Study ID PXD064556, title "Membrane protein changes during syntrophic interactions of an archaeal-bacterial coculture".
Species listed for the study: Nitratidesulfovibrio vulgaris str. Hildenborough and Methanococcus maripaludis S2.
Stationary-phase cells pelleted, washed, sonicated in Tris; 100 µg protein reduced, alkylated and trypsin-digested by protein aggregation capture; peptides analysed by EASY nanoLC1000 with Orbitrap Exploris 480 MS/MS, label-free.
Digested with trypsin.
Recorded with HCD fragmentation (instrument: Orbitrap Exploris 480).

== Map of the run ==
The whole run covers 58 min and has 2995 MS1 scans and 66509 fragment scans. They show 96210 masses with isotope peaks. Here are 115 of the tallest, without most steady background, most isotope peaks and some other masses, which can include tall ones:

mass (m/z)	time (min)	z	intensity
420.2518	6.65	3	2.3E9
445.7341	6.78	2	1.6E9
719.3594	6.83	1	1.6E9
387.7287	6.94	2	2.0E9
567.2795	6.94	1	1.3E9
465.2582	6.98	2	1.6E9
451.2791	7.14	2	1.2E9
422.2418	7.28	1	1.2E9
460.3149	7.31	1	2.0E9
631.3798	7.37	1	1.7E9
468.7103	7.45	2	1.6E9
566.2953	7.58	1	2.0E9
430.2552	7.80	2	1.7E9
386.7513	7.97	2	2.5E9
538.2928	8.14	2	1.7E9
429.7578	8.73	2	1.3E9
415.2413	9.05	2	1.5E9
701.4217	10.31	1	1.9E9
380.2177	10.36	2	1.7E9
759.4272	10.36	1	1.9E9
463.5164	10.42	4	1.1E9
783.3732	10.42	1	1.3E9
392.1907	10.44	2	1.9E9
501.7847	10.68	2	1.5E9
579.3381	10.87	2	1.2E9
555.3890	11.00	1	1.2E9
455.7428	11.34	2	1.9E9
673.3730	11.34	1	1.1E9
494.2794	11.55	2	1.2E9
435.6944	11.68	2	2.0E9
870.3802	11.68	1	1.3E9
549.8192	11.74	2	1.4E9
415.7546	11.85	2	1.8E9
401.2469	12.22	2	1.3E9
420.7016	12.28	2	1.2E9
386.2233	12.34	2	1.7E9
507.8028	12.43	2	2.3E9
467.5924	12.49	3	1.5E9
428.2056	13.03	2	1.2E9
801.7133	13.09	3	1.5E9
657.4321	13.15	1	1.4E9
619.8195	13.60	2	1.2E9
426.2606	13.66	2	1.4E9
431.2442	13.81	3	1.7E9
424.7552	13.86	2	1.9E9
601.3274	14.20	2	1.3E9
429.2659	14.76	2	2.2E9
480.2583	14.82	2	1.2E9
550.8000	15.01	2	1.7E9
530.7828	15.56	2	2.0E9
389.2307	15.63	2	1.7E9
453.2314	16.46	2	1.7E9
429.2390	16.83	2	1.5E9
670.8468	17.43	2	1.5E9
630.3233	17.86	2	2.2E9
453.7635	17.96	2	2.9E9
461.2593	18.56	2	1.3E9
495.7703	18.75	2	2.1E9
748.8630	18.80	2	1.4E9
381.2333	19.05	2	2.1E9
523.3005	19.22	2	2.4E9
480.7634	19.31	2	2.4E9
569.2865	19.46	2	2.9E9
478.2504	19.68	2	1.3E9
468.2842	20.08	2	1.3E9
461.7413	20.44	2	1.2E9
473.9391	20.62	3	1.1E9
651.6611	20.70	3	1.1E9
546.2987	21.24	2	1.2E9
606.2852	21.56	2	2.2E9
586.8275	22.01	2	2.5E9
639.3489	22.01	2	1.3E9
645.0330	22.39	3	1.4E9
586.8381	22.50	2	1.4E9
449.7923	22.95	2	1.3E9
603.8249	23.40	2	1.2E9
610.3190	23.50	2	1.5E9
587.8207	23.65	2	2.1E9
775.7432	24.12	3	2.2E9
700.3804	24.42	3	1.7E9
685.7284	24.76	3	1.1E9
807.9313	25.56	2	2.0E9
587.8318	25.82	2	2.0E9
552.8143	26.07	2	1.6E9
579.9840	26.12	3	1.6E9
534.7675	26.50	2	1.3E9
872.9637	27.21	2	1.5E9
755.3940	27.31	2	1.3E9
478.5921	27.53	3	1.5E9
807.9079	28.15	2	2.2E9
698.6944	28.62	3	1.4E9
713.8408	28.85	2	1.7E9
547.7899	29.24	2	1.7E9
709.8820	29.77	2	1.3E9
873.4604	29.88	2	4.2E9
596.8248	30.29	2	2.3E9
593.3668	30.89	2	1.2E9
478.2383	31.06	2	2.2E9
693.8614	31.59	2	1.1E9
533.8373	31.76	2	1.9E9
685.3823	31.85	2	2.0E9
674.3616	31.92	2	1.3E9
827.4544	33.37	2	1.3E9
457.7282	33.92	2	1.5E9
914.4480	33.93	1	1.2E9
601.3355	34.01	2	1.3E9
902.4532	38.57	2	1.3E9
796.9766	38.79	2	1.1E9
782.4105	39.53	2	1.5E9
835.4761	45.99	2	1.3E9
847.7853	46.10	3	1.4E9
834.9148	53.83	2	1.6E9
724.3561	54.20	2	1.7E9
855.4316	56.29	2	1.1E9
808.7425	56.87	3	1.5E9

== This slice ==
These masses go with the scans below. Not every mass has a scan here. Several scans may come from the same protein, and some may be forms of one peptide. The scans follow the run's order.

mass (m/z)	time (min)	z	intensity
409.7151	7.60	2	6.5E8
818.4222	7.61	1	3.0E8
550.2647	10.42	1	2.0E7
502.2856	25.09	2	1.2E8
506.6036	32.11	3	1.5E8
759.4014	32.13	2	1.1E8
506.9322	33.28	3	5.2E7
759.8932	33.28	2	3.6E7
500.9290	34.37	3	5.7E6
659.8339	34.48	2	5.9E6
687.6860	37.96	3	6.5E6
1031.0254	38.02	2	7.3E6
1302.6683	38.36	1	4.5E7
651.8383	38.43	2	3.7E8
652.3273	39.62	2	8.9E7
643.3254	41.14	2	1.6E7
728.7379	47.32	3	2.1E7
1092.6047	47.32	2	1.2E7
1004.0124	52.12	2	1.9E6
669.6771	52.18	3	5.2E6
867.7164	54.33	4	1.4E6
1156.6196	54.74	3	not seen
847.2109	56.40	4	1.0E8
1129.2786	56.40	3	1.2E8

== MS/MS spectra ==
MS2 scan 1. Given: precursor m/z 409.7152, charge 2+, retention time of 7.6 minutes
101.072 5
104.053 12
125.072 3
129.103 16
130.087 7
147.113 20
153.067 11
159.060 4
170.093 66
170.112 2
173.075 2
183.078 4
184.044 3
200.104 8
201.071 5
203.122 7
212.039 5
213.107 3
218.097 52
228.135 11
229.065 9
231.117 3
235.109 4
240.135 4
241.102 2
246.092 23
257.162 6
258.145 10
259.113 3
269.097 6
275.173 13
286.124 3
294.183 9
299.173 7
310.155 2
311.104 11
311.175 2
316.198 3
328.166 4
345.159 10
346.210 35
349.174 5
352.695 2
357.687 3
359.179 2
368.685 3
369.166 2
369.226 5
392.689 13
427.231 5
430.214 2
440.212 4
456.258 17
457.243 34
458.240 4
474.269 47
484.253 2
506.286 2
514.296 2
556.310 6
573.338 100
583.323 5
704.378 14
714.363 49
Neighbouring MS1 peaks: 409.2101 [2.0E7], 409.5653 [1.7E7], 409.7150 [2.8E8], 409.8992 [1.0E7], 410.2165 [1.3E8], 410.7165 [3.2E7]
Interpreted peaks:
imm Q	101.072
imm M	104.053
y1-H2O	129.103
y1-NH3	130.087
y1	147.113
int. QA	200.104
int. MV-CO	203.122
a2	218.097
int. VQ	228.135
b2-NH3	229.065
int. MV	231.117
b2	246.092
y2-H2O	257.162
y2-NH3	258.145
y2	275.173
int. VQA	299.173
b3	345.159
y3	346.210
y6^2+	352.695
int. MVQ	359.179
int. VQAQ	427.231
int. MVQA	430.214
y4-H2O	456.258
y4-NH3	457.243
y4	474.269
y5-NH3	556.310
y5	573.338
y6	704.378
Top candidate: NMVQAQK
Estimated probability: 99%
Other candidates: nothing close

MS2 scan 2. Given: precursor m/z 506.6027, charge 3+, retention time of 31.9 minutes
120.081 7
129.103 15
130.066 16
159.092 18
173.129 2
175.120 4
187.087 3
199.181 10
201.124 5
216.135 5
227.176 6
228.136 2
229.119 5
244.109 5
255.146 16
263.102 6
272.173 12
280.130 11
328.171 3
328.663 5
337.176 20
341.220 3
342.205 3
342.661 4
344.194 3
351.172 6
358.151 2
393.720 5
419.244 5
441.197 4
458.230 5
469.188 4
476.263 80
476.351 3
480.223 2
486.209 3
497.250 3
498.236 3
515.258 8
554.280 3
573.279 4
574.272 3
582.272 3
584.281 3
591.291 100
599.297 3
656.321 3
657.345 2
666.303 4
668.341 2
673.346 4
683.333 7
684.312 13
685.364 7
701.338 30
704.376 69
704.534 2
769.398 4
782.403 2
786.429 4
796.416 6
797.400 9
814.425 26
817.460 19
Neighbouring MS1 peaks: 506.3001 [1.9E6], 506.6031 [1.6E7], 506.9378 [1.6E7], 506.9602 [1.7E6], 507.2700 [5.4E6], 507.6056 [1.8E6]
Interpreted peaks:
imm F	120.081
imm W	159.092
y1	175.120
int. LL-CO	199.181
int. LD-CO	201.124
b2	216.135
int. LL	227.176
int. LD	229.119
int. GW	244.109
b3-H2O	255.146
y2	272.173
int. LLD	342.205
b7-NH3^2+	342.661
b4	344.194
b7^2+	351.172
int. NGW	358.151
y3	419.244
y4	476.263
b6-H2O	497.250
b6-NH3	498.236
b6	515.258
y5-H2O	573.279
y5	591.291
a7	673.346
b7-H2O	683.333
b7-NH3	684.312
b7	701.338
y6	704.376
a8	786.429
b8-H2O	796.416
b8-NH3	797.400
b8	814.425
y7	817.460
Top candidate: SKGANGWLLDGFPR
Estimated probability: 99%
Other candidates: nothing close

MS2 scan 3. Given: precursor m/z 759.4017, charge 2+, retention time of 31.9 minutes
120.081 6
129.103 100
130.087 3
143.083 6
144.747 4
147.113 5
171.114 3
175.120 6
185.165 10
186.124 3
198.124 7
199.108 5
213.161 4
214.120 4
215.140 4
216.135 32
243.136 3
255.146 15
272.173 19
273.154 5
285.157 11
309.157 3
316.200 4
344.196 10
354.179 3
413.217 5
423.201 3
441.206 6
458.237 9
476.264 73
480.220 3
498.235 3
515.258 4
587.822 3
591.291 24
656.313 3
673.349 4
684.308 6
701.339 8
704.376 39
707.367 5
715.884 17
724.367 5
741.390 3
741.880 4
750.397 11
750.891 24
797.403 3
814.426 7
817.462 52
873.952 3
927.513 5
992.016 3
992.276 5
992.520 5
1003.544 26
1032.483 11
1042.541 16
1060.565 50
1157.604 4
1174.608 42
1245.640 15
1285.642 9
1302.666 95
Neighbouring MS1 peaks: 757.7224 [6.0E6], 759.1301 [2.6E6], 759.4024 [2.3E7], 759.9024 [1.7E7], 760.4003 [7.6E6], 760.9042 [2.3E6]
The same neutral mass as scan 2, in a different charge state and at about the same time. The peaks in common include scan 2's b7, b8, y1, y2, y4, y5, y6 and y7.
Interpreted peaks:
imm F	120.081
y1	175.120
int. KG	186.124
b2-H2O	198.124
b2-NH3	199.108
b2	216.135
b3-H2O	255.146
y2	272.173
b3	273.154
a4	316.200
b4	344.196
b5-NH3	441.206
b5	458.237
y4	476.264
b6-NH3	498.235
b6	515.258
y5	591.291
a7	673.349
b7-NH3	684.308
b7	701.339
y6	704.376
y13-NH3^2+	707.367
y13^2+	715.884
precursor-H2O^2+	750.397
precursor-NH3^2+	750.891
b8-NH3	797.403
b8	814.426
y7	817.462
b9	927.513
y8	1003.544
b10	1042.541
y9	1060.565
y10	1174.608
y11	1245.640
y12-NH3	1285.642
y12	1302.666
Top candidate: SKGANGWLLDGFPR
Estimated probability: 99%
Other candidates: nothing close

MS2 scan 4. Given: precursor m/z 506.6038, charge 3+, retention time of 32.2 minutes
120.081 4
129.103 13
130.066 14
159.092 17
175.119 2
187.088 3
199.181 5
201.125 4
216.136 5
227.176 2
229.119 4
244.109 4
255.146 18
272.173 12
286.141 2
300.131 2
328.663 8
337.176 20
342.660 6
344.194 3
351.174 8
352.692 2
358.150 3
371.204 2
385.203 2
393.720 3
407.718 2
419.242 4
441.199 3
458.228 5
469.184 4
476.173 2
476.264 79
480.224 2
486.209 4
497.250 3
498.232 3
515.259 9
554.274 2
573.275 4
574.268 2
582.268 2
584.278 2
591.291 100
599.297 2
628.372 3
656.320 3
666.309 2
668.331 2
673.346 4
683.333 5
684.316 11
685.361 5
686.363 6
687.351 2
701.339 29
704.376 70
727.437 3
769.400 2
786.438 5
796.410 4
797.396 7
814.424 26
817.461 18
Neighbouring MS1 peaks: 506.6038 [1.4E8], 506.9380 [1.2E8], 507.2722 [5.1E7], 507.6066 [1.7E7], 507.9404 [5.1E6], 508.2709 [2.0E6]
Same neutral mass as scan 3, at another charge and at about the same time. Recurring here: that scan's b7, b8, y1, y2, y4, y5, y6 and y7.
Interpreted peaks:
imm F	120.081
imm W	159.092
y1	175.119
int. LL-CO	199.181
int. LD-CO	201.125
b2	216.136
int. LL	227.176
int. LD	229.119
int. GW	244.109
b3-H2O	255.146
y2	272.173
int. LDG	286.141
int. GANG	300.131
b7-NH3^2+	342.660
b4	344.194
b7^2+	351.174
y6^2+	352.692
int. NGW	358.150
int. KGAN	371.204
b8^2+	407.718
y3	419.242
y4	476.264
b6-H2O	497.250
b6-NH3	498.232
b6	515.259
y5-H2O	573.275
y5-NH3	574.268
y5	591.291
a7	673.346
b7-H2O	683.333
b7-NH3	684.316
y6-H2O	686.363
y6-NH3	687.351
b7	701.339
y6	704.376
b8-H2O	796.410
b8-NH3	797.396
b8	814.424
y7	817.461
Top candidate: SKGANGWLLDGFPR
Estimated probability: 98%
Other candidates: nothing close

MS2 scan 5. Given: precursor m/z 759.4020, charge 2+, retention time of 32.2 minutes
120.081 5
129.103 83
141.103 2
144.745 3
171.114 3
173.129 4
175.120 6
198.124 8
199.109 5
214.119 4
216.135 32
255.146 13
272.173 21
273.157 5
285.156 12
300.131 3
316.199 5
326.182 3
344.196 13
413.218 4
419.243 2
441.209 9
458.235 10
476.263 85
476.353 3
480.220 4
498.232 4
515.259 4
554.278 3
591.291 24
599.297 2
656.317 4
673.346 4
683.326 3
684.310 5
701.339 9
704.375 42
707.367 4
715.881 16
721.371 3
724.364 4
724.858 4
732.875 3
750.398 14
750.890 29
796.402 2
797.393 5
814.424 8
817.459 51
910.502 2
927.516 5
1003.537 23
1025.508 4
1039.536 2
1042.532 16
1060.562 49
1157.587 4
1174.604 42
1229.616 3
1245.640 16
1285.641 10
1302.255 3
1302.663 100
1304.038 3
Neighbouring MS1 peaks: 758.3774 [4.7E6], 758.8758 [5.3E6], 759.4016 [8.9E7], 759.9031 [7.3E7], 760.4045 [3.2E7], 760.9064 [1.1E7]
Same neutral mass as scan 4, in a different charge state and at about the same time. Recurring here: scan 4's b8, y1, y2, y3, y4, y5, y6 and y7.
Interpreted peaks:
imm F	120.081
y1	175.120
b2-H2O	198.124
b2-NH3	199.109
b2	216.135
b3-H2O	255.146
y2	272.173
b3	273.157
int. GANG	300.131
a4	316.199
b4-H2O	326.182
b4	344.196
y3	419.243
b5-NH3	441.209
b5	458.235
y4	476.263
b6-NH3	498.232
b6	515.259
y5	591.291
a7	673.346
b7-H2O	683.326
b7-NH3	684.310
b7	701.339
y6	704.375
y13-NH3^2+	707.367
y13^2+	715.881
precursor-H2O^2+	750.398
precursor-NH3^2+	750.890
b8-NH3	797.393
b8	814.424
y7	817.459
b9	927.516
y8	1003.537
b10-NH3	1025.508
b10	1042.532
y9	1060.562
y10-NH3	1157.587
y10	1174.604
y11	1245.640
y12-NH3	1285.641
y12	1302.663
Top candidate: SKGANGWLLDGFPR
Estimated probability: 99%
Other candidates: nothing close

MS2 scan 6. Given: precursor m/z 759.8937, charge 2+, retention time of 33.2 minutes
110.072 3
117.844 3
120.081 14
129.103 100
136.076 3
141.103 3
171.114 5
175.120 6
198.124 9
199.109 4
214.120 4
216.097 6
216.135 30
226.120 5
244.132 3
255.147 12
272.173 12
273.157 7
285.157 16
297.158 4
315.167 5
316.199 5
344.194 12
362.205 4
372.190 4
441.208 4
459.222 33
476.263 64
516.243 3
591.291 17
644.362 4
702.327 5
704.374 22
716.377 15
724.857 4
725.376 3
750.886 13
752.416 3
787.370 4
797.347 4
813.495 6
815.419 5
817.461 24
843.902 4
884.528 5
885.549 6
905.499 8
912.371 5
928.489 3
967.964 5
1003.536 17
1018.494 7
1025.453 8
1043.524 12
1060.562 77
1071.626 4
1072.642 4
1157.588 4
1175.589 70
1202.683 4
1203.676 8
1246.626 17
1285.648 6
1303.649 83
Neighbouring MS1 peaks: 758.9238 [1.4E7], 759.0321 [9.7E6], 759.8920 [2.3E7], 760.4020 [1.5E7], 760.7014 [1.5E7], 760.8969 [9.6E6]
Relative to scan 4, this peptide measures about 0.98 Da heavier. Recurring here: that scan's b2, b4, y1, y2, y4, y5, y6 and y7. Shifted by that mass: scan 4's b6 to 516.243, b7 to 702.327.
Interpreted peaks:
imm F	120.081
y1	175.120
b2-H2O	198.124
b2-NH3	199.109
b2	216.135
b3-H2O	255.147
y2	272.173
b3	273.157
a4	316.199
b4	344.194
int. KGAN[+0.9840]	372.190
b5-H2O	441.208
b5	459.222
y4	476.263
b6	516.243
y5	591.291
b7	702.327
y6	704.374
y13^2+	716.377
precursor-H2O^2+	750.886
y7	817.461
b9	928.489
y8	1003.536
b10	1043.524
y9	1060.562
y10-H2O	1157.588
y10	1175.589
y11	1246.626
y12-H2O	1285.648
y12	1303.649
Top candidate: SKGAN[+0.9840]GWLLDGFPR
Estimated probability: 99%
Other candidates: nothing close

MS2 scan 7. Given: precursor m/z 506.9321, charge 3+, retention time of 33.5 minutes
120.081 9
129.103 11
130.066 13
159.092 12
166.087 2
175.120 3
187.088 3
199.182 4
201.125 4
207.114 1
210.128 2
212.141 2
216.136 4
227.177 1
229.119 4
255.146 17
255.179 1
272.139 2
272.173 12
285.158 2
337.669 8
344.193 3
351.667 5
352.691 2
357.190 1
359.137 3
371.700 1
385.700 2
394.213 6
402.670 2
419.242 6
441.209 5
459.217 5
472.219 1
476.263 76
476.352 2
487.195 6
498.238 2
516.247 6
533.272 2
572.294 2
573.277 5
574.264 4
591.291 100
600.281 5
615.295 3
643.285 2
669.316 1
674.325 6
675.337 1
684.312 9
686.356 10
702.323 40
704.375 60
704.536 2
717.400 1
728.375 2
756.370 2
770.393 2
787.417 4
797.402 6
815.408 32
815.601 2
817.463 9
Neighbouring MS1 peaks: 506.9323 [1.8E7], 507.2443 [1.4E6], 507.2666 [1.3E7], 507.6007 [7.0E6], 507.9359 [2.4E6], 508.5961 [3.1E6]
The same neutral mass as scan 6, in a different charge state and at about the same time. Recurring here: that scan's b6, b7, y1, y2, y4, y5, y6 and y7.
Interpreted peaks:
imm F	120.081
imm W	159.092
y1	175.120
int. LL-CO	199.182
int. LD-CO	201.125
b2	216.136
int. LL	227.177
int. LD	229.119
b3-H2O	255.146
y2	272.173
b4	344.193
b7^2+	351.667
y6^2+	352.691
int. N[+0.9840]GW	359.137
y3	419.242
b5-H2O	441.209
b5	459.217
int. N[+0.9840]GWL	472.219
y4	476.263
b6-H2O	498.238
b6	516.247
y5-H2O	573.277
y5-NH3	574.264
y5	591.291
b12-H2O^2+	615.295
a7	674.325
b7-H2O	684.312
y6-H2O	686.356
b7	702.323
y6	704.375
a8	787.417
b8-H2O	797.402
b8	815.408
y7	817.463
Top candidate: SKGAN[+0.9840]GWLLDGFPR
Estimated probability: 98%
Other candidates: nothing close

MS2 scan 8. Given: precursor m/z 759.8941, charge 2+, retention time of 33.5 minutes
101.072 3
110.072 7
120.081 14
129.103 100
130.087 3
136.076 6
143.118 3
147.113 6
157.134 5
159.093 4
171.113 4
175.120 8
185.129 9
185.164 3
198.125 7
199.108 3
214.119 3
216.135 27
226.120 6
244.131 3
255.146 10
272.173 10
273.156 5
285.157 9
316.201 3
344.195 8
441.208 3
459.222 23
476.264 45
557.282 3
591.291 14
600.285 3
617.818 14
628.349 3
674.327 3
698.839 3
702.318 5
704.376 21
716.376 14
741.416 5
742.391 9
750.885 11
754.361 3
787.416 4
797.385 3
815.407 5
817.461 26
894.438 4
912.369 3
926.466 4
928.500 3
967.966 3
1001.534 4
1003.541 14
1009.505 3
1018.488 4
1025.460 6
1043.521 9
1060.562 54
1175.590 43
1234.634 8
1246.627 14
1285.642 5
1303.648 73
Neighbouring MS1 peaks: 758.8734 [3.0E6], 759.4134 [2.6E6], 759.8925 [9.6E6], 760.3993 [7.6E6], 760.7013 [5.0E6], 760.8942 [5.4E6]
Same precursor as scan 6 and at about the same time. Shared peaks include that scan's y6, y7, y8, y9, y10, y11, y12 and y13^2+.
Interpreted peaks:
imm F	120.081
imm W	159.093
y1	175.120
b2-H2O	198.125
b2-NH3	199.108
b2	216.135
b3-H2O	255.146
y2	272.173
b3	273.156
a4	316.201
b4	344.195
b5-H2O	441.208
b5	459.222
y4	476.264
y5	591.291
a7	674.327
b7	702.318
y6	704.376
y13^2+	716.376
precursor-H2O^2+	750.885
a8	787.416
b8	815.407
y7	817.461
b9	928.500
y8	1003.541
b10	1043.521
y9	1060.562
y10	1175.590
y11	1246.627
y12-H2O	1285.642
y12	1303.648
Top candidate: SKGAN[+0.9840]GWLLDGFPR
Estimated probability: 99%
Other candidates: nothing close

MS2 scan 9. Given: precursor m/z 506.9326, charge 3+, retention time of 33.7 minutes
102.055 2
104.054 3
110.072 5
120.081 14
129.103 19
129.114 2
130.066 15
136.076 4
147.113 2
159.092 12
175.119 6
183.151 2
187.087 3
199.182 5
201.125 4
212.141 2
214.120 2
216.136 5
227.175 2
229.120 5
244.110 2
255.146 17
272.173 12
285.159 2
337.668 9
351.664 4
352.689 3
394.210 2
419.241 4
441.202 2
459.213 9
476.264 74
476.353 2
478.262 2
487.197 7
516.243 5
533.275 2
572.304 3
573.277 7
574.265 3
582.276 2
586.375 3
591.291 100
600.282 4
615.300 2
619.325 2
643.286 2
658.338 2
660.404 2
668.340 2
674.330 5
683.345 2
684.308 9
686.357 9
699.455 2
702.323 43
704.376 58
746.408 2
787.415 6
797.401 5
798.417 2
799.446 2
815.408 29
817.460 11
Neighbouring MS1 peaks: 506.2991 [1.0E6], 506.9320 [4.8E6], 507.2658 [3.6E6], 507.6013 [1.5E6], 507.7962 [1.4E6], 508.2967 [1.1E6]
The same precursor as scan 7 and at about the same time. Recurring here: that scan's y1, y2, y3, y4, y5, y6, y6^2+ and y7.
Interpreted peaks:
imm F	120.081
imm R	129.114
imm W	159.092
y1	175.119
int. LL-CO	199.182
int. LD-CO	201.125
b2	216.136
int. LL	227.175
int. LD	229.120
int. GW	244.110
b3-H2O	255.146
y2	272.173
b7^2+	351.664
y6^2+	352.689
y3	419.241
y4	476.264
b6	516.243
y5-H2O	573.277
y5-NH3	574.265
y5	591.291
b12-H2O^2+	615.300
a7	674.330
b7-H2O	684.308
b7	702.323
y6	704.376
a8	787.415
b8-H2O	797.401
y7-H2O	799.446
b8	815.408
y7	817.460
Top candidate: SKGAN[+0.9840]GWLLDGFPR
Estimated probability: 95%
Other candidates: nothing close

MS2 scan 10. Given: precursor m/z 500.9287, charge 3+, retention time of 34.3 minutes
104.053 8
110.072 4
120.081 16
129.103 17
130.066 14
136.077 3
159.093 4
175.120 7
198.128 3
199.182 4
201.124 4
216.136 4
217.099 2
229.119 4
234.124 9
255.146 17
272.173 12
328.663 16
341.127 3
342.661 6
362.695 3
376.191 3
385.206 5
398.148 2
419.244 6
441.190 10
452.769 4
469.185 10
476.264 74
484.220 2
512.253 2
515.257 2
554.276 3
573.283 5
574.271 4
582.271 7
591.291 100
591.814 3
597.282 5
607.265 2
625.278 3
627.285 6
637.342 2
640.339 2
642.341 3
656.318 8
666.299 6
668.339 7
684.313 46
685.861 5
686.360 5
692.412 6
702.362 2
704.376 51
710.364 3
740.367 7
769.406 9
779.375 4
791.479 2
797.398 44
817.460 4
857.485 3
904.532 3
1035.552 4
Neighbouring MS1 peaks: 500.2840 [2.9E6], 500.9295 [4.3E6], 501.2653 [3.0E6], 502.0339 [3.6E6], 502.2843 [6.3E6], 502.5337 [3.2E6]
Relative to scan 2, this peptide measures about 17.02 Da lighter. Shared peaks include scan 2's b2, y1, y2, y3, y4, y5, y6 and y7. Moved by the same mass, divided by the ion's charge: scan 2's b7 to 684.313, b7^2+ to 342.661, b8 to 797.398.
Interpreted peaks:
imm F	120.081
imm W	159.093
y1	175.120
int. LD-CO	201.124
b2	216.136
int. LD	229.119
b3-H2O	255.146
y2	272.173
int. N[-17.0265]GW	341.127
b7^2+	342.661
y3	419.244
y4	476.264
y5-H2O	573.283
y5	591.291
a7	656.318
b7-H2O	666.299
b7	684.313
y6-H2O	686.360
y6	704.376
a8	769.406
b8	797.398
y7	817.460
Top candidate: SKGAN[-17.0265]GWLLDGFPR
Estimated probability: 60%
Other candidates: something unlisted (40%)

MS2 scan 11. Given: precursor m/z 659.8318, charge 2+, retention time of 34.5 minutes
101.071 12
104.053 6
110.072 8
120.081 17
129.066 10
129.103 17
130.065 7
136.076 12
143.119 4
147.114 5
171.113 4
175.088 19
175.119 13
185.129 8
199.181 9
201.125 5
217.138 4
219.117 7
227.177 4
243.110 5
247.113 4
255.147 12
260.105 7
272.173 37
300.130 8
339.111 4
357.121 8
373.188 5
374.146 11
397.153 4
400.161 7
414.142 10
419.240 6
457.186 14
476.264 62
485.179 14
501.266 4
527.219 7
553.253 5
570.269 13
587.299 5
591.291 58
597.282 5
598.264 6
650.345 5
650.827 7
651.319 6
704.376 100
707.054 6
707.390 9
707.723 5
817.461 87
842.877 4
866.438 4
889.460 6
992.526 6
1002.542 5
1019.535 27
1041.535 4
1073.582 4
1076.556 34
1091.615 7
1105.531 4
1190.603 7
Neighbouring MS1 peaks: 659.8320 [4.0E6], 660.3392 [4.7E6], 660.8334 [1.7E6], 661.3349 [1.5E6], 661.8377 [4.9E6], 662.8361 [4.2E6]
Relative to scan 2, this peptide measures about 199.14 Da lighter. Shared peaks include scan 2's y1, y2, y3, y4, y5, y6 and y7.
Interpreted peaks:
a2	101.071
imm F	120.081
b2	129.066
y1	175.119
int. LL-CO	199.181
int. LL	227.177
b3	243.110
y2-NH3	255.147
int. GW[+15.9949]	260.105
y2	272.173
b4	300.130
int. GW[+15.9949]L	373.188
int. NGW[+15.9949]	374.146
y3	419.240
y4	476.264
b5-NH3	485.179
y8-H2O^2+	501.266
y5	591.291
b6-H2O	597.282
b6-NH3	598.264
precursor-H2O^2+	650.827
precursor-NH3^2+	651.319
y6	704.376
y7	817.461
y8	1019.535
y9	1076.556
y10	1190.603
Top candidate: GANGW[+15.9949]LLDGFPR
Estimated probability: 90%
Other candidates: nothing close

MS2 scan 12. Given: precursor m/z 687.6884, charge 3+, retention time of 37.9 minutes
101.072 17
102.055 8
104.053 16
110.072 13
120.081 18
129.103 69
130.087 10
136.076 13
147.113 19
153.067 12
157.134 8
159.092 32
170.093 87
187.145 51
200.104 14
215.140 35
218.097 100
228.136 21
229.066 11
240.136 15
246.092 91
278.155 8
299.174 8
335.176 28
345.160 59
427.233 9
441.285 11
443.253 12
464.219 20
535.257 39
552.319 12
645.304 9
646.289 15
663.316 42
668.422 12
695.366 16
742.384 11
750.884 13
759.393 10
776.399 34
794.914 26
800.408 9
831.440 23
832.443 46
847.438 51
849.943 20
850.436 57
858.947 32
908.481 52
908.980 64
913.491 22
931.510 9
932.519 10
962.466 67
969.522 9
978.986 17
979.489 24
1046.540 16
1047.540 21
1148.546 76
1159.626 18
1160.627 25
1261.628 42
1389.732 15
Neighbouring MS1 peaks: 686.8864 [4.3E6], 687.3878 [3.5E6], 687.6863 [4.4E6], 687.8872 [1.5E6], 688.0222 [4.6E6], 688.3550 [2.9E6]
Compared with scan 1, this peptide measures about 1242.63 Da heavier. Recurring here: scan 1's b2, b3 and y1.
Interpreted peaks:
imm Q	101.072
imm E	102.055
imm M	104.053
y1-H2O	129.103
y1-NH3	130.087
y1	147.113
imm W	159.092
int. QA	200.104
a2	218.097
int. VQ	228.136
b2-NH3	229.066
b2	246.092
y2	278.155
int. VQA	299.174
y3	335.176
b3	345.160
int. VQAQ	427.233
int. AQKL	441.285
y4	464.219
y5	535.257
y6-H2O	645.304
y6-NH3	646.289
y6	663.316
y12^2+	695.366
y13-NH3^2+	750.884
y13^2+	759.393
y7	776.399
y14^2+	794.914
b7	800.408
y8	847.438
y15-H2O^2+	849.943
y15-NH3^2+	850.436
y15^2+	858.947
y16^2+	908.481
y16^2+ isotope	908.980
b8	913.491
y9	962.466
y10	1148.546
y11	1261.628
y12	1389.732
Top candidate: NMVQAQKLWDALQAEGMK
Estimated probability: 99%
Other candidates: nothing close

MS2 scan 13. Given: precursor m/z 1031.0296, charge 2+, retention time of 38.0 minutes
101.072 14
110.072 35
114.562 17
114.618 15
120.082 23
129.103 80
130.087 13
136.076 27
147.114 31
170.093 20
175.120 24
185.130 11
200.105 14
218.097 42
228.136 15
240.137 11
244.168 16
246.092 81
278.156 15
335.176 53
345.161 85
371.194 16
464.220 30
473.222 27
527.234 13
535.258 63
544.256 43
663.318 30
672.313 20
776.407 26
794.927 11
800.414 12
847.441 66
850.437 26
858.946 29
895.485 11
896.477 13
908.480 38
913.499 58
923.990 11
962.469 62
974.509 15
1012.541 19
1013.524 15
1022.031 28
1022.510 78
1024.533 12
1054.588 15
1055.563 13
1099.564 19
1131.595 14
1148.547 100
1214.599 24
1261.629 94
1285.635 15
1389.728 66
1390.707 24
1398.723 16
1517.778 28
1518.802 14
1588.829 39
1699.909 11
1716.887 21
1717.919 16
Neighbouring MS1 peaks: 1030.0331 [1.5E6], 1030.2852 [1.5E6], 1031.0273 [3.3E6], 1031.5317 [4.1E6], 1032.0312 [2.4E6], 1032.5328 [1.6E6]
Same neutral mass as scan 12, in a different charge state and at about the same time. Shared peaks include scan 12's y7, y8, y9, y10, y11, y12, y15^2+ and y16^2+.
Interpreted peaks:
imm Q	101.072
y1-H2O	129.103
y1-NH3	130.087
y1	147.114
int. AL	185.130
int. QA	200.105
a2	218.097
int. VQ	228.136
b2	246.092
y2	278.156
y3	335.176
b3	345.161
y4	464.220
b4	473.222
b5-NH3	527.234
y5	535.258
b5	544.256
y6	663.318
b6	672.313
y7	776.407
b7	800.414
y8	847.441
y15-NH3^2+	850.437
y15^2+	858.946
b8-H2O	895.485
b8-NH3	896.477
y16^2+	908.480
b8	913.499
y9	962.469
precursor-NH3^2+	1022.510
y10	1148.547
b10	1214.599
y11	1261.629
b11	1285.635
y12	1389.728
b12	1398.723
y13	1517.778
y14	1588.829
y15	1716.887
Top candidate: NMVQAQKLWDALQAEGMK
Estimated probability: 90%
Other candidates: nothing close

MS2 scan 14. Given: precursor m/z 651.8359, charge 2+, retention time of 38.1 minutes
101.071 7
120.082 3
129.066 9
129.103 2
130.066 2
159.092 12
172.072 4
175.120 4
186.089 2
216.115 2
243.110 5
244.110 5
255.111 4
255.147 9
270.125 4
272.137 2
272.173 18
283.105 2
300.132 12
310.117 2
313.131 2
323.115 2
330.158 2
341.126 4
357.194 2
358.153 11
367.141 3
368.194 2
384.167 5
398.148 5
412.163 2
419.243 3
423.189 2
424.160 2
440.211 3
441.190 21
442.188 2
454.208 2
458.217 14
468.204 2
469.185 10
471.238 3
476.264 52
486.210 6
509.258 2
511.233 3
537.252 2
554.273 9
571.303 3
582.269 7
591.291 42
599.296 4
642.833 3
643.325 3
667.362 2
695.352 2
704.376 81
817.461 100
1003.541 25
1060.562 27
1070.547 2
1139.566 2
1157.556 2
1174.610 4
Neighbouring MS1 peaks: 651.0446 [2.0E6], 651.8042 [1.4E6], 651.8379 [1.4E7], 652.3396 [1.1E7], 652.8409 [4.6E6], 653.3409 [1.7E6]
Compared with scan 11, this peptide measures about 15.99 Da lighter. Shared peaks include scan 11's b4, y1, y2, y3, y4, y5, y6 and y7. Moved by the same mass: that scan's y8 to 1003.541, y9 to 1060.562, y10 to 1174.610.
Interpreted peaks:
a2	101.071
imm F	120.082
b2	129.066
imm W	159.092
int. NG	172.072
y1	175.120
int. AN	186.089
int. GW-CO	216.115
b3	243.110
int. GW	244.110
y2-NH3	255.147
a4	272.137
y2	272.173
b4-NH3	283.105
b4	300.132
int. GWL	357.194
int. NGW	358.153
y3	419.243
a5	458.217
b5-H2O	468.204
b5-NH3	469.185
int. NGWL	471.238
y4	476.264
b5	486.210
a6	571.303
b6-NH3	582.269
y5	591.291
b6	599.296
precursor-H2O^2+	642.833
precursor-NH3^2+	643.325
b7-NH3	695.352
y6	704.376
y7	817.461
y8	1003.541
y9	1060.562
y10	1174.610
Top candidate: GANGWLLDGFPR
Estimated probability: 99%
Other candidates: nothing close

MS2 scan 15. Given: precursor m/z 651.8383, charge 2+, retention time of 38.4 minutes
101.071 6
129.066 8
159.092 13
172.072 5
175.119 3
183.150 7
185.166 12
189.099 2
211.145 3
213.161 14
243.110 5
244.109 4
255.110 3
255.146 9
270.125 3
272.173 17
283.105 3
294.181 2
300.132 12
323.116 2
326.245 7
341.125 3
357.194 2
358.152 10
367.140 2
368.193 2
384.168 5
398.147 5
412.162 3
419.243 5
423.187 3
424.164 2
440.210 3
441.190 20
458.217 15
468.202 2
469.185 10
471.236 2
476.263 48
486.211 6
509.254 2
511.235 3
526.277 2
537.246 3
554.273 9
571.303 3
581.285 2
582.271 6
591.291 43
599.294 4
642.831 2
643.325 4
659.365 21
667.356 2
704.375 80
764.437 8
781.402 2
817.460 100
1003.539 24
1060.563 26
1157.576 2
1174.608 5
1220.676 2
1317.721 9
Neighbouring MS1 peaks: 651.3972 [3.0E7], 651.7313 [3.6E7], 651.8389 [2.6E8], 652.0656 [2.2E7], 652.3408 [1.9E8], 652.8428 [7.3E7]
The same precursor as scan 14 and at about the same time. Recurring here: scan 14's y3, y4, y5, y6, y7, y8, y9 and y10.
Interpreted peaks:
a2	101.071
b2	129.066
imm W	159.092
int. NG	172.072
y1	175.119
b3	243.110
int. GW	244.109
y2-NH3	255.146
y2	272.173
b4-NH3	283.105
b4	300.132
int. GWL	357.194
int. NGW	358.152
y3	419.243
a5	458.217
b5-H2O	468.202
b5-NH3	469.185
int. NGWL	471.236
y4	476.263
b5	486.211
a6	571.303
b6-H2O	581.285
b6-NH3	582.271
y5	591.291
b6	599.294
precursor-H2O^2+	642.831
precursor-NH3^2+	643.325
y6	704.375
y7	817.460
y8	1003.539
y9	1060.563
y10-NH3	1157.576
y10	1174.608
Top candidate: GANGWLLDGFPR
Estimated probability: 99%
Other candidates: nothing close

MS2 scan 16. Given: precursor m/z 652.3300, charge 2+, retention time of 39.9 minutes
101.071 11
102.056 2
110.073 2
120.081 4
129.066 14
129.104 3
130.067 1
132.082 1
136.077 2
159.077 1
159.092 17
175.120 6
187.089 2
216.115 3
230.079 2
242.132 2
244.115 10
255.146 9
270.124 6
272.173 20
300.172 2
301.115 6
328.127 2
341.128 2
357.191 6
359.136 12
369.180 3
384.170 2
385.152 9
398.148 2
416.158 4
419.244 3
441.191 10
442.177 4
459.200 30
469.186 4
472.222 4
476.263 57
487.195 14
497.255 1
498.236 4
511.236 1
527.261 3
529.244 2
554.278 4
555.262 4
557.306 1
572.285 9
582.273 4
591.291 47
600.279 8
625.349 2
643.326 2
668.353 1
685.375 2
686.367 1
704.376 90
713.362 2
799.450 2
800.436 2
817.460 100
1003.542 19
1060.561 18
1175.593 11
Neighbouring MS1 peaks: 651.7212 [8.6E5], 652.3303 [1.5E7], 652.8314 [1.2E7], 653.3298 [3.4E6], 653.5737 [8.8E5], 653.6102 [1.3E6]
Against scan 15, this peptide measures about 0.98 Da heavier. Shared peaks include that scan's y2, y3, y4, y5, y6, y7, y8 and y9. Moved by the same mass: scan 15's b4 to 301.115, b5 to 487.195, b6 to 600.279, y10 to 1175.593.
Interpreted peaks:
a2	101.071
imm F	120.081
b2	129.066
imm W	159.092
y1	175.120
y2-NH3	255.146
y2	272.173
int. WL	300.172
b4	301.115
int. GWL	357.191
int. N[+0.9840]GW	359.136
y3	419.244
a5	459.200
b5-H2O	469.186
int. N[+0.9840]GWL	472.222
y4	476.263
b5	487.195
a6	572.285
b6-H2O	582.273
y5	591.291
b6	600.279
precursor-H2O^2+	643.326
a7	685.375
y6-H2O	686.367
y6	704.376
b7	713.362
y7-H2O	799.450
y7-NH3	800.436
y7	817.460
y8	1003.542
y9	1060.561
y10	1175.593
Top candidate: GAN[+0.9840]GWLLDGFPR
Estimated probability: 99%
Other candidates: nothing close

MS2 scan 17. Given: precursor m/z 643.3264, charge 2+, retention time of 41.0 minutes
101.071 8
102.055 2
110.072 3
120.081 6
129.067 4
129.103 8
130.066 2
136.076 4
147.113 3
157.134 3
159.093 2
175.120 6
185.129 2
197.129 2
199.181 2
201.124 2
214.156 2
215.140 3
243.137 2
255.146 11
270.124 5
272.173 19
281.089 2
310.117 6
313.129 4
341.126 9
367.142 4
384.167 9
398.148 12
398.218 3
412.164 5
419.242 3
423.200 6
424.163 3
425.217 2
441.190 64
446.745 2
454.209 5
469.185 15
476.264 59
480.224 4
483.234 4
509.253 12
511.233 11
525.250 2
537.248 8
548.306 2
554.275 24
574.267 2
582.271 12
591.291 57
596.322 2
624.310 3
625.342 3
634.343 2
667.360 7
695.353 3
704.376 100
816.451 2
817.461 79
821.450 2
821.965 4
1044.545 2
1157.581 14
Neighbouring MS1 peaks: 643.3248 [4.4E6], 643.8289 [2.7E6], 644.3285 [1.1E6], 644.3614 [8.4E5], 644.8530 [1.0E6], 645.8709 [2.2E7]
Against scan 14, this peptide measures about 17.02 Da lighter. Recurring here: that scan's b2, y1, y2, y3, y4, y5, y6 and y7. Shifted by that mass: that scan's b5 to 469.185, b6 to 582.271, y10 to 1157.581.
Interpreted peaks:
a2	101.071
imm F	120.081
b2	129.067
imm W	159.093
y1	175.120
y2-NH3	255.146
y2	272.173
int. N[-17.0265]GW	341.126
int. AN[-17.0265]GW	412.164
y3	419.242
a5	441.190
int. N[-17.0265]GWL	454.209
b5	469.185
y4	476.264
a6	554.275
y5-NH3	574.267
b6	582.271
y5	591.291
a7	667.360
b7	695.353
y6	704.376
y7	817.461
y10	1157.581
Top candidate: GAN[-17.0265]GWLLDGFPR
Estimated probability: 70%
Other candidates: something unlisted (30%)

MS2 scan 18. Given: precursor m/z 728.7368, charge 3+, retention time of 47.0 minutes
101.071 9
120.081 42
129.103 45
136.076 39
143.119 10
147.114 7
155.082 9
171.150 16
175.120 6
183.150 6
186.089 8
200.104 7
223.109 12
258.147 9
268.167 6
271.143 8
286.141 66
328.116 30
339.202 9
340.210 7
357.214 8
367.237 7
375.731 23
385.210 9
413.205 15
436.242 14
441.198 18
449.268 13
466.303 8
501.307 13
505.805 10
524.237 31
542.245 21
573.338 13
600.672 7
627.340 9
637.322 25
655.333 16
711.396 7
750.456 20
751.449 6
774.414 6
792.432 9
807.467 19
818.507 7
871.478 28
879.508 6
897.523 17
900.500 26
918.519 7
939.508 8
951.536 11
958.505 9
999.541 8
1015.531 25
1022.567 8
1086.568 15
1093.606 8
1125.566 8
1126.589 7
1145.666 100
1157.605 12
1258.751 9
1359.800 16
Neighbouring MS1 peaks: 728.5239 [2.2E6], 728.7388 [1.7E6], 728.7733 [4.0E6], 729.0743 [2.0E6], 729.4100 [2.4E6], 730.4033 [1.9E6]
Interpreted peaks:
y1-H2O	129.103
y1	147.114
a3	258.147
b3	286.141
int. PDD	328.116
a4	357.214
b4	385.210
int. PDDI	441.198
int. PDDIT	542.245
y10^2+	573.338
int. PDDITI	655.333
y7	818.507
y16^2+	900.500
y10	1145.666
y11	1258.751
y12	1359.800
Top candidate: GDLVPDDITIPMVLETLKSK
Estimated probability: 90%
Other candidates: nothing close

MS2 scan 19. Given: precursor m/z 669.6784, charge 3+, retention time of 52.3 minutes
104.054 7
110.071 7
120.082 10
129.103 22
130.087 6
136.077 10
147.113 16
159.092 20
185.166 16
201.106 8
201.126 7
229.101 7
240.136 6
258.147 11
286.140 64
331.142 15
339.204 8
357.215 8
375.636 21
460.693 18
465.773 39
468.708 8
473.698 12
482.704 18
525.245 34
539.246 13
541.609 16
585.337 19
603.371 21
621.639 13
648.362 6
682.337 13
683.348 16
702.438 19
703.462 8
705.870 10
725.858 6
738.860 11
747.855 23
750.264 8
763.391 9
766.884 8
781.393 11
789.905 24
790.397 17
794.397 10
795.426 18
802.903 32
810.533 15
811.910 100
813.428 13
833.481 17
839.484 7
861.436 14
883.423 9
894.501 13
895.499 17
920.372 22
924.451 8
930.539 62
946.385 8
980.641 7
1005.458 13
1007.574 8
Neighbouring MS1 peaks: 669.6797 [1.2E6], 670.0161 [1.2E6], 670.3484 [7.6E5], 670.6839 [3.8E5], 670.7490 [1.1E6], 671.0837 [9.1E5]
Compared with scan 18, this peptide measures about 177.18 Da lighter. Shared peaks include that scan's b3 and y1. Moved by the same mass, divided by the ion's charge: scan 18's y16^2+ to 811.910 (y14^2+ here).
Interpreted peaks:
imm M	104.054
y1-H2O	129.103
y1-NH3	130.087
y1	147.113
int. PM-CO	201.106
int. PM	229.101
a3	258.147
b3	286.140
y8^2+	465.773
y5	603.371
y6	702.438
y12^2+	705.870
b7	750.264
y13^2+	763.391
y14-H2O^2+	802.903
y14^2+	811.910
y7	833.481
y15^2+	861.436
y8	930.539
b9-H2O	946.385
Top candidate: GDLVPDDITIPMVLETLK, carrying a calcium ion in place of two protons (+37.947 Da) at an undetermined site
Estimated probability: 90%
Other candidates: nothing close

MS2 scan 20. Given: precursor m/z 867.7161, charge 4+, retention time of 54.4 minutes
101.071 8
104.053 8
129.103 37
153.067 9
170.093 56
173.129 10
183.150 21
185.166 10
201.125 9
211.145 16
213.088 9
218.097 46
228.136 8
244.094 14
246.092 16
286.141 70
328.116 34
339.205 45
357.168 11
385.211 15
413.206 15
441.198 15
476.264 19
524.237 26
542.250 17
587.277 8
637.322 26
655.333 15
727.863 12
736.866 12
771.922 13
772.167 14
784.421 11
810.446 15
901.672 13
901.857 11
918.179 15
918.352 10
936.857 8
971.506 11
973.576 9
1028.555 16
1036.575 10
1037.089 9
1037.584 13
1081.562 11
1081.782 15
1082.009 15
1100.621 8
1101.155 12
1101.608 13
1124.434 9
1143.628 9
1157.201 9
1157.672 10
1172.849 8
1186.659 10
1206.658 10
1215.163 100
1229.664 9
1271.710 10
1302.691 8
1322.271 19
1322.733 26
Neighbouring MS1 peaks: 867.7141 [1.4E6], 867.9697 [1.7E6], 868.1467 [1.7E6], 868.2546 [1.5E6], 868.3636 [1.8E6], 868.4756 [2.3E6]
Against scan 18, this peptide measures about 1283.65 Da heavier. Shared peaks include that scan's b3 and b4. Moved by the same mass, divided by the ion's charge: that scan's y10^2+ to 1215.163 (y22^2+ here).
Interpreted peaks:
imm M	104.053
b3	286.141
int. PDD	328.116
b4	385.211
int. PDDI	441.198
y4	476.264
int. PDDIT	542.250
int. PDDITI	655.333
y22^3+	810.446
y28^3+	1028.555
y22-NH3^2+	1206.658
y22^2+	1215.163
y23^2+	1271.710
Top candidate: GDLVPDDITIPMVLETLKSKGANGWLLDGFPR
Estimated probability: 60%
Other candidates: something unlisted (40%)

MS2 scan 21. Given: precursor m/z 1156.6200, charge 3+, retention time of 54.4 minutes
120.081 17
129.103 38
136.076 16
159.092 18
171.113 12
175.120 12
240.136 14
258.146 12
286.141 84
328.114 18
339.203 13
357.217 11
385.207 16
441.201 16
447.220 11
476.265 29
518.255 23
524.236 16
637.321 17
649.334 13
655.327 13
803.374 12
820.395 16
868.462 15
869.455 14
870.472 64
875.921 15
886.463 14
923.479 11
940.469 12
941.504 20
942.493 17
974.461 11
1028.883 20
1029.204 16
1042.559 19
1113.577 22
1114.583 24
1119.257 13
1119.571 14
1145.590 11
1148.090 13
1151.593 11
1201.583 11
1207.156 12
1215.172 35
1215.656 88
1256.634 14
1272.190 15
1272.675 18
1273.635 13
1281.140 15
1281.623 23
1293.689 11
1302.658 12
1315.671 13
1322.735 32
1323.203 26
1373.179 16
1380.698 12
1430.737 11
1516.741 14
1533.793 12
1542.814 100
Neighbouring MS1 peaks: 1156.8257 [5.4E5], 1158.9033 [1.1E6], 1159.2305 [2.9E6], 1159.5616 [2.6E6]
Relative to scan 18, this peptide measures about 1283.65 Da heavier. The peaks in common include that scan's b3 and b4. Moved by the same mass, divided by the ion's charge: scan 18's y1 to 1430.737 (y13 here), y10^2+ to 1215.172 (y22^2+ here).
Interpreted peaks:
imm F	120.081
imm W	159.092
y1	175.120
a3	258.146
b3	286.141
int. PDD	328.114
a4	357.217
b4	385.207
int. PDDI	441.201
y4	476.265
y9-H2O	1042.559
y22^2+	1215.172
y12	1302.658
y13	1430.737
y28-NH3^2+	1533.793
Top candidate: GDLVPDDITIPMVLETLKSKGANGWLLDGFPR
Estimated probability: 60%
Other candidates: something unlisted (40%)

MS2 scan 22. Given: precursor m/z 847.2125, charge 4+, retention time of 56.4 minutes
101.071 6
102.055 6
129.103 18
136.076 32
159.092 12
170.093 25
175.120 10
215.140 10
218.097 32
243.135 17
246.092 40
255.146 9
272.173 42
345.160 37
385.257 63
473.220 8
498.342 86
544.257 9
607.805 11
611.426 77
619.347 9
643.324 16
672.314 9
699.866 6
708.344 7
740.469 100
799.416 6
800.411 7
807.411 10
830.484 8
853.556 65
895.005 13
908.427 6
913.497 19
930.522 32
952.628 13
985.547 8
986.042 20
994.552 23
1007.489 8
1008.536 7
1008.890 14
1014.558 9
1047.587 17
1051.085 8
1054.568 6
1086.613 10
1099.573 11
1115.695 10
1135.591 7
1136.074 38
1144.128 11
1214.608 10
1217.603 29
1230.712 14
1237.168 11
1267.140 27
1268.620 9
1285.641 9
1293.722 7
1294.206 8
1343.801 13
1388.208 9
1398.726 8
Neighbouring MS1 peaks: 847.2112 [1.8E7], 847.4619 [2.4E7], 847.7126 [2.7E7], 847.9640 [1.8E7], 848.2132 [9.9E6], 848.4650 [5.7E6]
Against scan 13, this peptide measures about 1324.78 Da heavier. The peaks in common include that scan's b4, b5, b6, b7, b8, b10, b11 and b12.
Interpreted peaks:
imm Q	101.071
imm E	102.055
imm Y	136.076
imm W	159.092
y1	175.120
int. IE-CO	215.140
a2	218.097
int. IE	243.135
b2	246.092
y2-NH3	255.146
y2	272.173
b3	345.160
y3	385.257
b4	473.220
y4	498.342
b5	544.257
b10^2+	607.805
y5	611.426
b11^2+	643.324
b6	672.314
b12^2+	699.866
y6	740.469
b14^2+	799.416
b7	800.411
y14^2+	830.484
y7	853.556
y15^2+	895.005
b8	913.497
y16^2+	930.522
y8	952.628
y17-H2O^2+	985.547
y17-NH3^2+	986.042
y17^2+	994.552
y26^3+	1014.558
y27^3+	1047.587
y18^2+	1051.085
y19^2+	1086.613
b9	1099.573
y9	1115.695
b20^2+	1136.074
y20^2+	1144.128
b10	1214.608
b21^2+	1217.603
y10	1230.712
y21^2+	1237.168
b22^2+	1267.140
b11-NH3	1268.620
b11	1285.641
y11	1343.801
b24^2+	1388.208
b12	1398.726
Top candidate: NMVQAQKLWDALQAEGMKLDYVIEILLPR
Estimated probability: 99%
Other candidates: nothing close

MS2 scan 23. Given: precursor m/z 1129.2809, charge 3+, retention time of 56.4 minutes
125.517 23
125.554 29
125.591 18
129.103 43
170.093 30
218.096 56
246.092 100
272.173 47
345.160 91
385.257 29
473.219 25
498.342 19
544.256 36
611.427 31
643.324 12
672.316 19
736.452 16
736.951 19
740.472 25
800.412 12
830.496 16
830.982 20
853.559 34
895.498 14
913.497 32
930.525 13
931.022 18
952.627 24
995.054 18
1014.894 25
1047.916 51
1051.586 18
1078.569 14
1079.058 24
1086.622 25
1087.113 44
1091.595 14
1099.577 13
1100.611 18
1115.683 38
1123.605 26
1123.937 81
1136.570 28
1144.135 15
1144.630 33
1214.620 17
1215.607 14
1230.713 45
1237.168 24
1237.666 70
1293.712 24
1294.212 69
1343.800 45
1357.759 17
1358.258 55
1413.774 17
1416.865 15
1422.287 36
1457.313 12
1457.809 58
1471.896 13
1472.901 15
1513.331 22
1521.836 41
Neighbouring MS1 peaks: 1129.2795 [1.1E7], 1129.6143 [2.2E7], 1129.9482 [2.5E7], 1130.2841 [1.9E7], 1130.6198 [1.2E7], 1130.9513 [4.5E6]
Same neutral mass as scan 22, in a different charge state and at about the same time. The peaks in common include that scan's y8, y9, y10, y11, y16^2+, y19^2+, y20^2+ and y21^2+.
Interpreted peaks:
a2	218.096
b2	246.092
y2	272.173
b3	345.160
y3	385.257
b4	473.219
y4	498.342
b5	544.256
y5	611.427
b11^2+	643.324
b6	672.316
y12^2+	736.452
y12^2+ isotope	736.951
y6	740.472
b7	800.412
y7	853.559
b8	913.497
y16^2+	930.525
y16^2+ isotope	931.022
y8	952.627
y19^2+	1086.622
b9	1099.577
y9	1115.683
precursor-NH3^3+	1123.605
precursor-NH3^3+ isotope	1123.937
y20^2+	1144.135
y20^2+ isotope	1144.630
y10	1230.713
y21^2+	1237.168
y22^2+	1293.712
y22^2+ isotope	1294.212
y11	1343.800
y23^2+	1357.759
y25^2+	1457.313
y12	1471.896
y12 isotope	1472.901
Top candidate: NMVQAQKLWDALQAEGMKLDYVIEILLPR
Estimated probability: 99%
Other candidates: nothing close

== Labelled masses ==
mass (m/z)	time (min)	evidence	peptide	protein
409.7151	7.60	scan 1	NMVQAQK	adk
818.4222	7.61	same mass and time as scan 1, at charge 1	NMVQAQK	adk
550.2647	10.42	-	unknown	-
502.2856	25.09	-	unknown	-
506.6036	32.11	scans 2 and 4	SKGANGWLLDGFPR	adk
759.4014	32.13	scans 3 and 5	SKGANGWLLDGFPR	adk
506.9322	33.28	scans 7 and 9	SKGAN[+0.9840]GWLLDGFPR	adk
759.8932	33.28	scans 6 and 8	SKGAN[+0.9840]GWLLDGFPR	adk
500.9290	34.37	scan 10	SKGAN[-17.0265]GWLLDGFPR (uncertain)	adk, if the peptide is right
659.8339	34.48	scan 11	GANGW[+15.9949]LLDGFPR	adk
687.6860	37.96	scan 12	NMVQAQKLWDALQAEGMK	adk
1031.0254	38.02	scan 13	NMVQAQKLWDALQAEGMK	adk
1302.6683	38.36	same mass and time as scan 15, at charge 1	GANGWLLDGFPR	adk
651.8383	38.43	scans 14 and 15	GANGWLLDGFPR	adk
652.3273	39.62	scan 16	GAN[+0.9840]GWLLDGFPR	adk
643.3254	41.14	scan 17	GAN[-17.0265]GWLLDGFPR (uncertain)	adk, if the peptide is right
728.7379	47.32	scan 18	GDLVPDDITIPMVLETLKSK	adk
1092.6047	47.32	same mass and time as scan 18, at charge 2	GDLVPDDITIPMVLETLKSK	adk
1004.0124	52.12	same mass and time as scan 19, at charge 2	GDLVPDDITIPMVLETLK + a calcium ion in place of two protons (+37.947 Da) (site open)	adk
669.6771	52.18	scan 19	GDLVPDDITIPMVLETLK plus a calcium ion in place of two protons (+37.947 Da), site not determined	adk
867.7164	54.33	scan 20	GDLVPDDITIPMVLETLKSKGANGWLLDGFPR (uncertain)	adk, if the peptide is right
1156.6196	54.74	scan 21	GDLVPDDITIPMVLETLKSKGANGWLLDGFPR (uncertain)	adk, if the peptide is right
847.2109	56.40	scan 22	NMVQAQKLWDALQAEGMKLDYVIEILLPR	adk
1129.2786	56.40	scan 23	NMVQAQKLWDALQAEGMKLDYVIEILLPR	adk

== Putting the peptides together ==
- Scans 1, 2, 3, 4, 5, 6, 7, 8, 9, 11, 12, 13, 14, 15, 16, 18, 19, 22 and 23: 7 peptides of Adenylate kinase (adk, Q72AR0, Nitratidesulfovibrio vulgaris). These scans cover residues 56-116 of its 223 residues. Scans 10, 17, 20 and 21 may belong here too.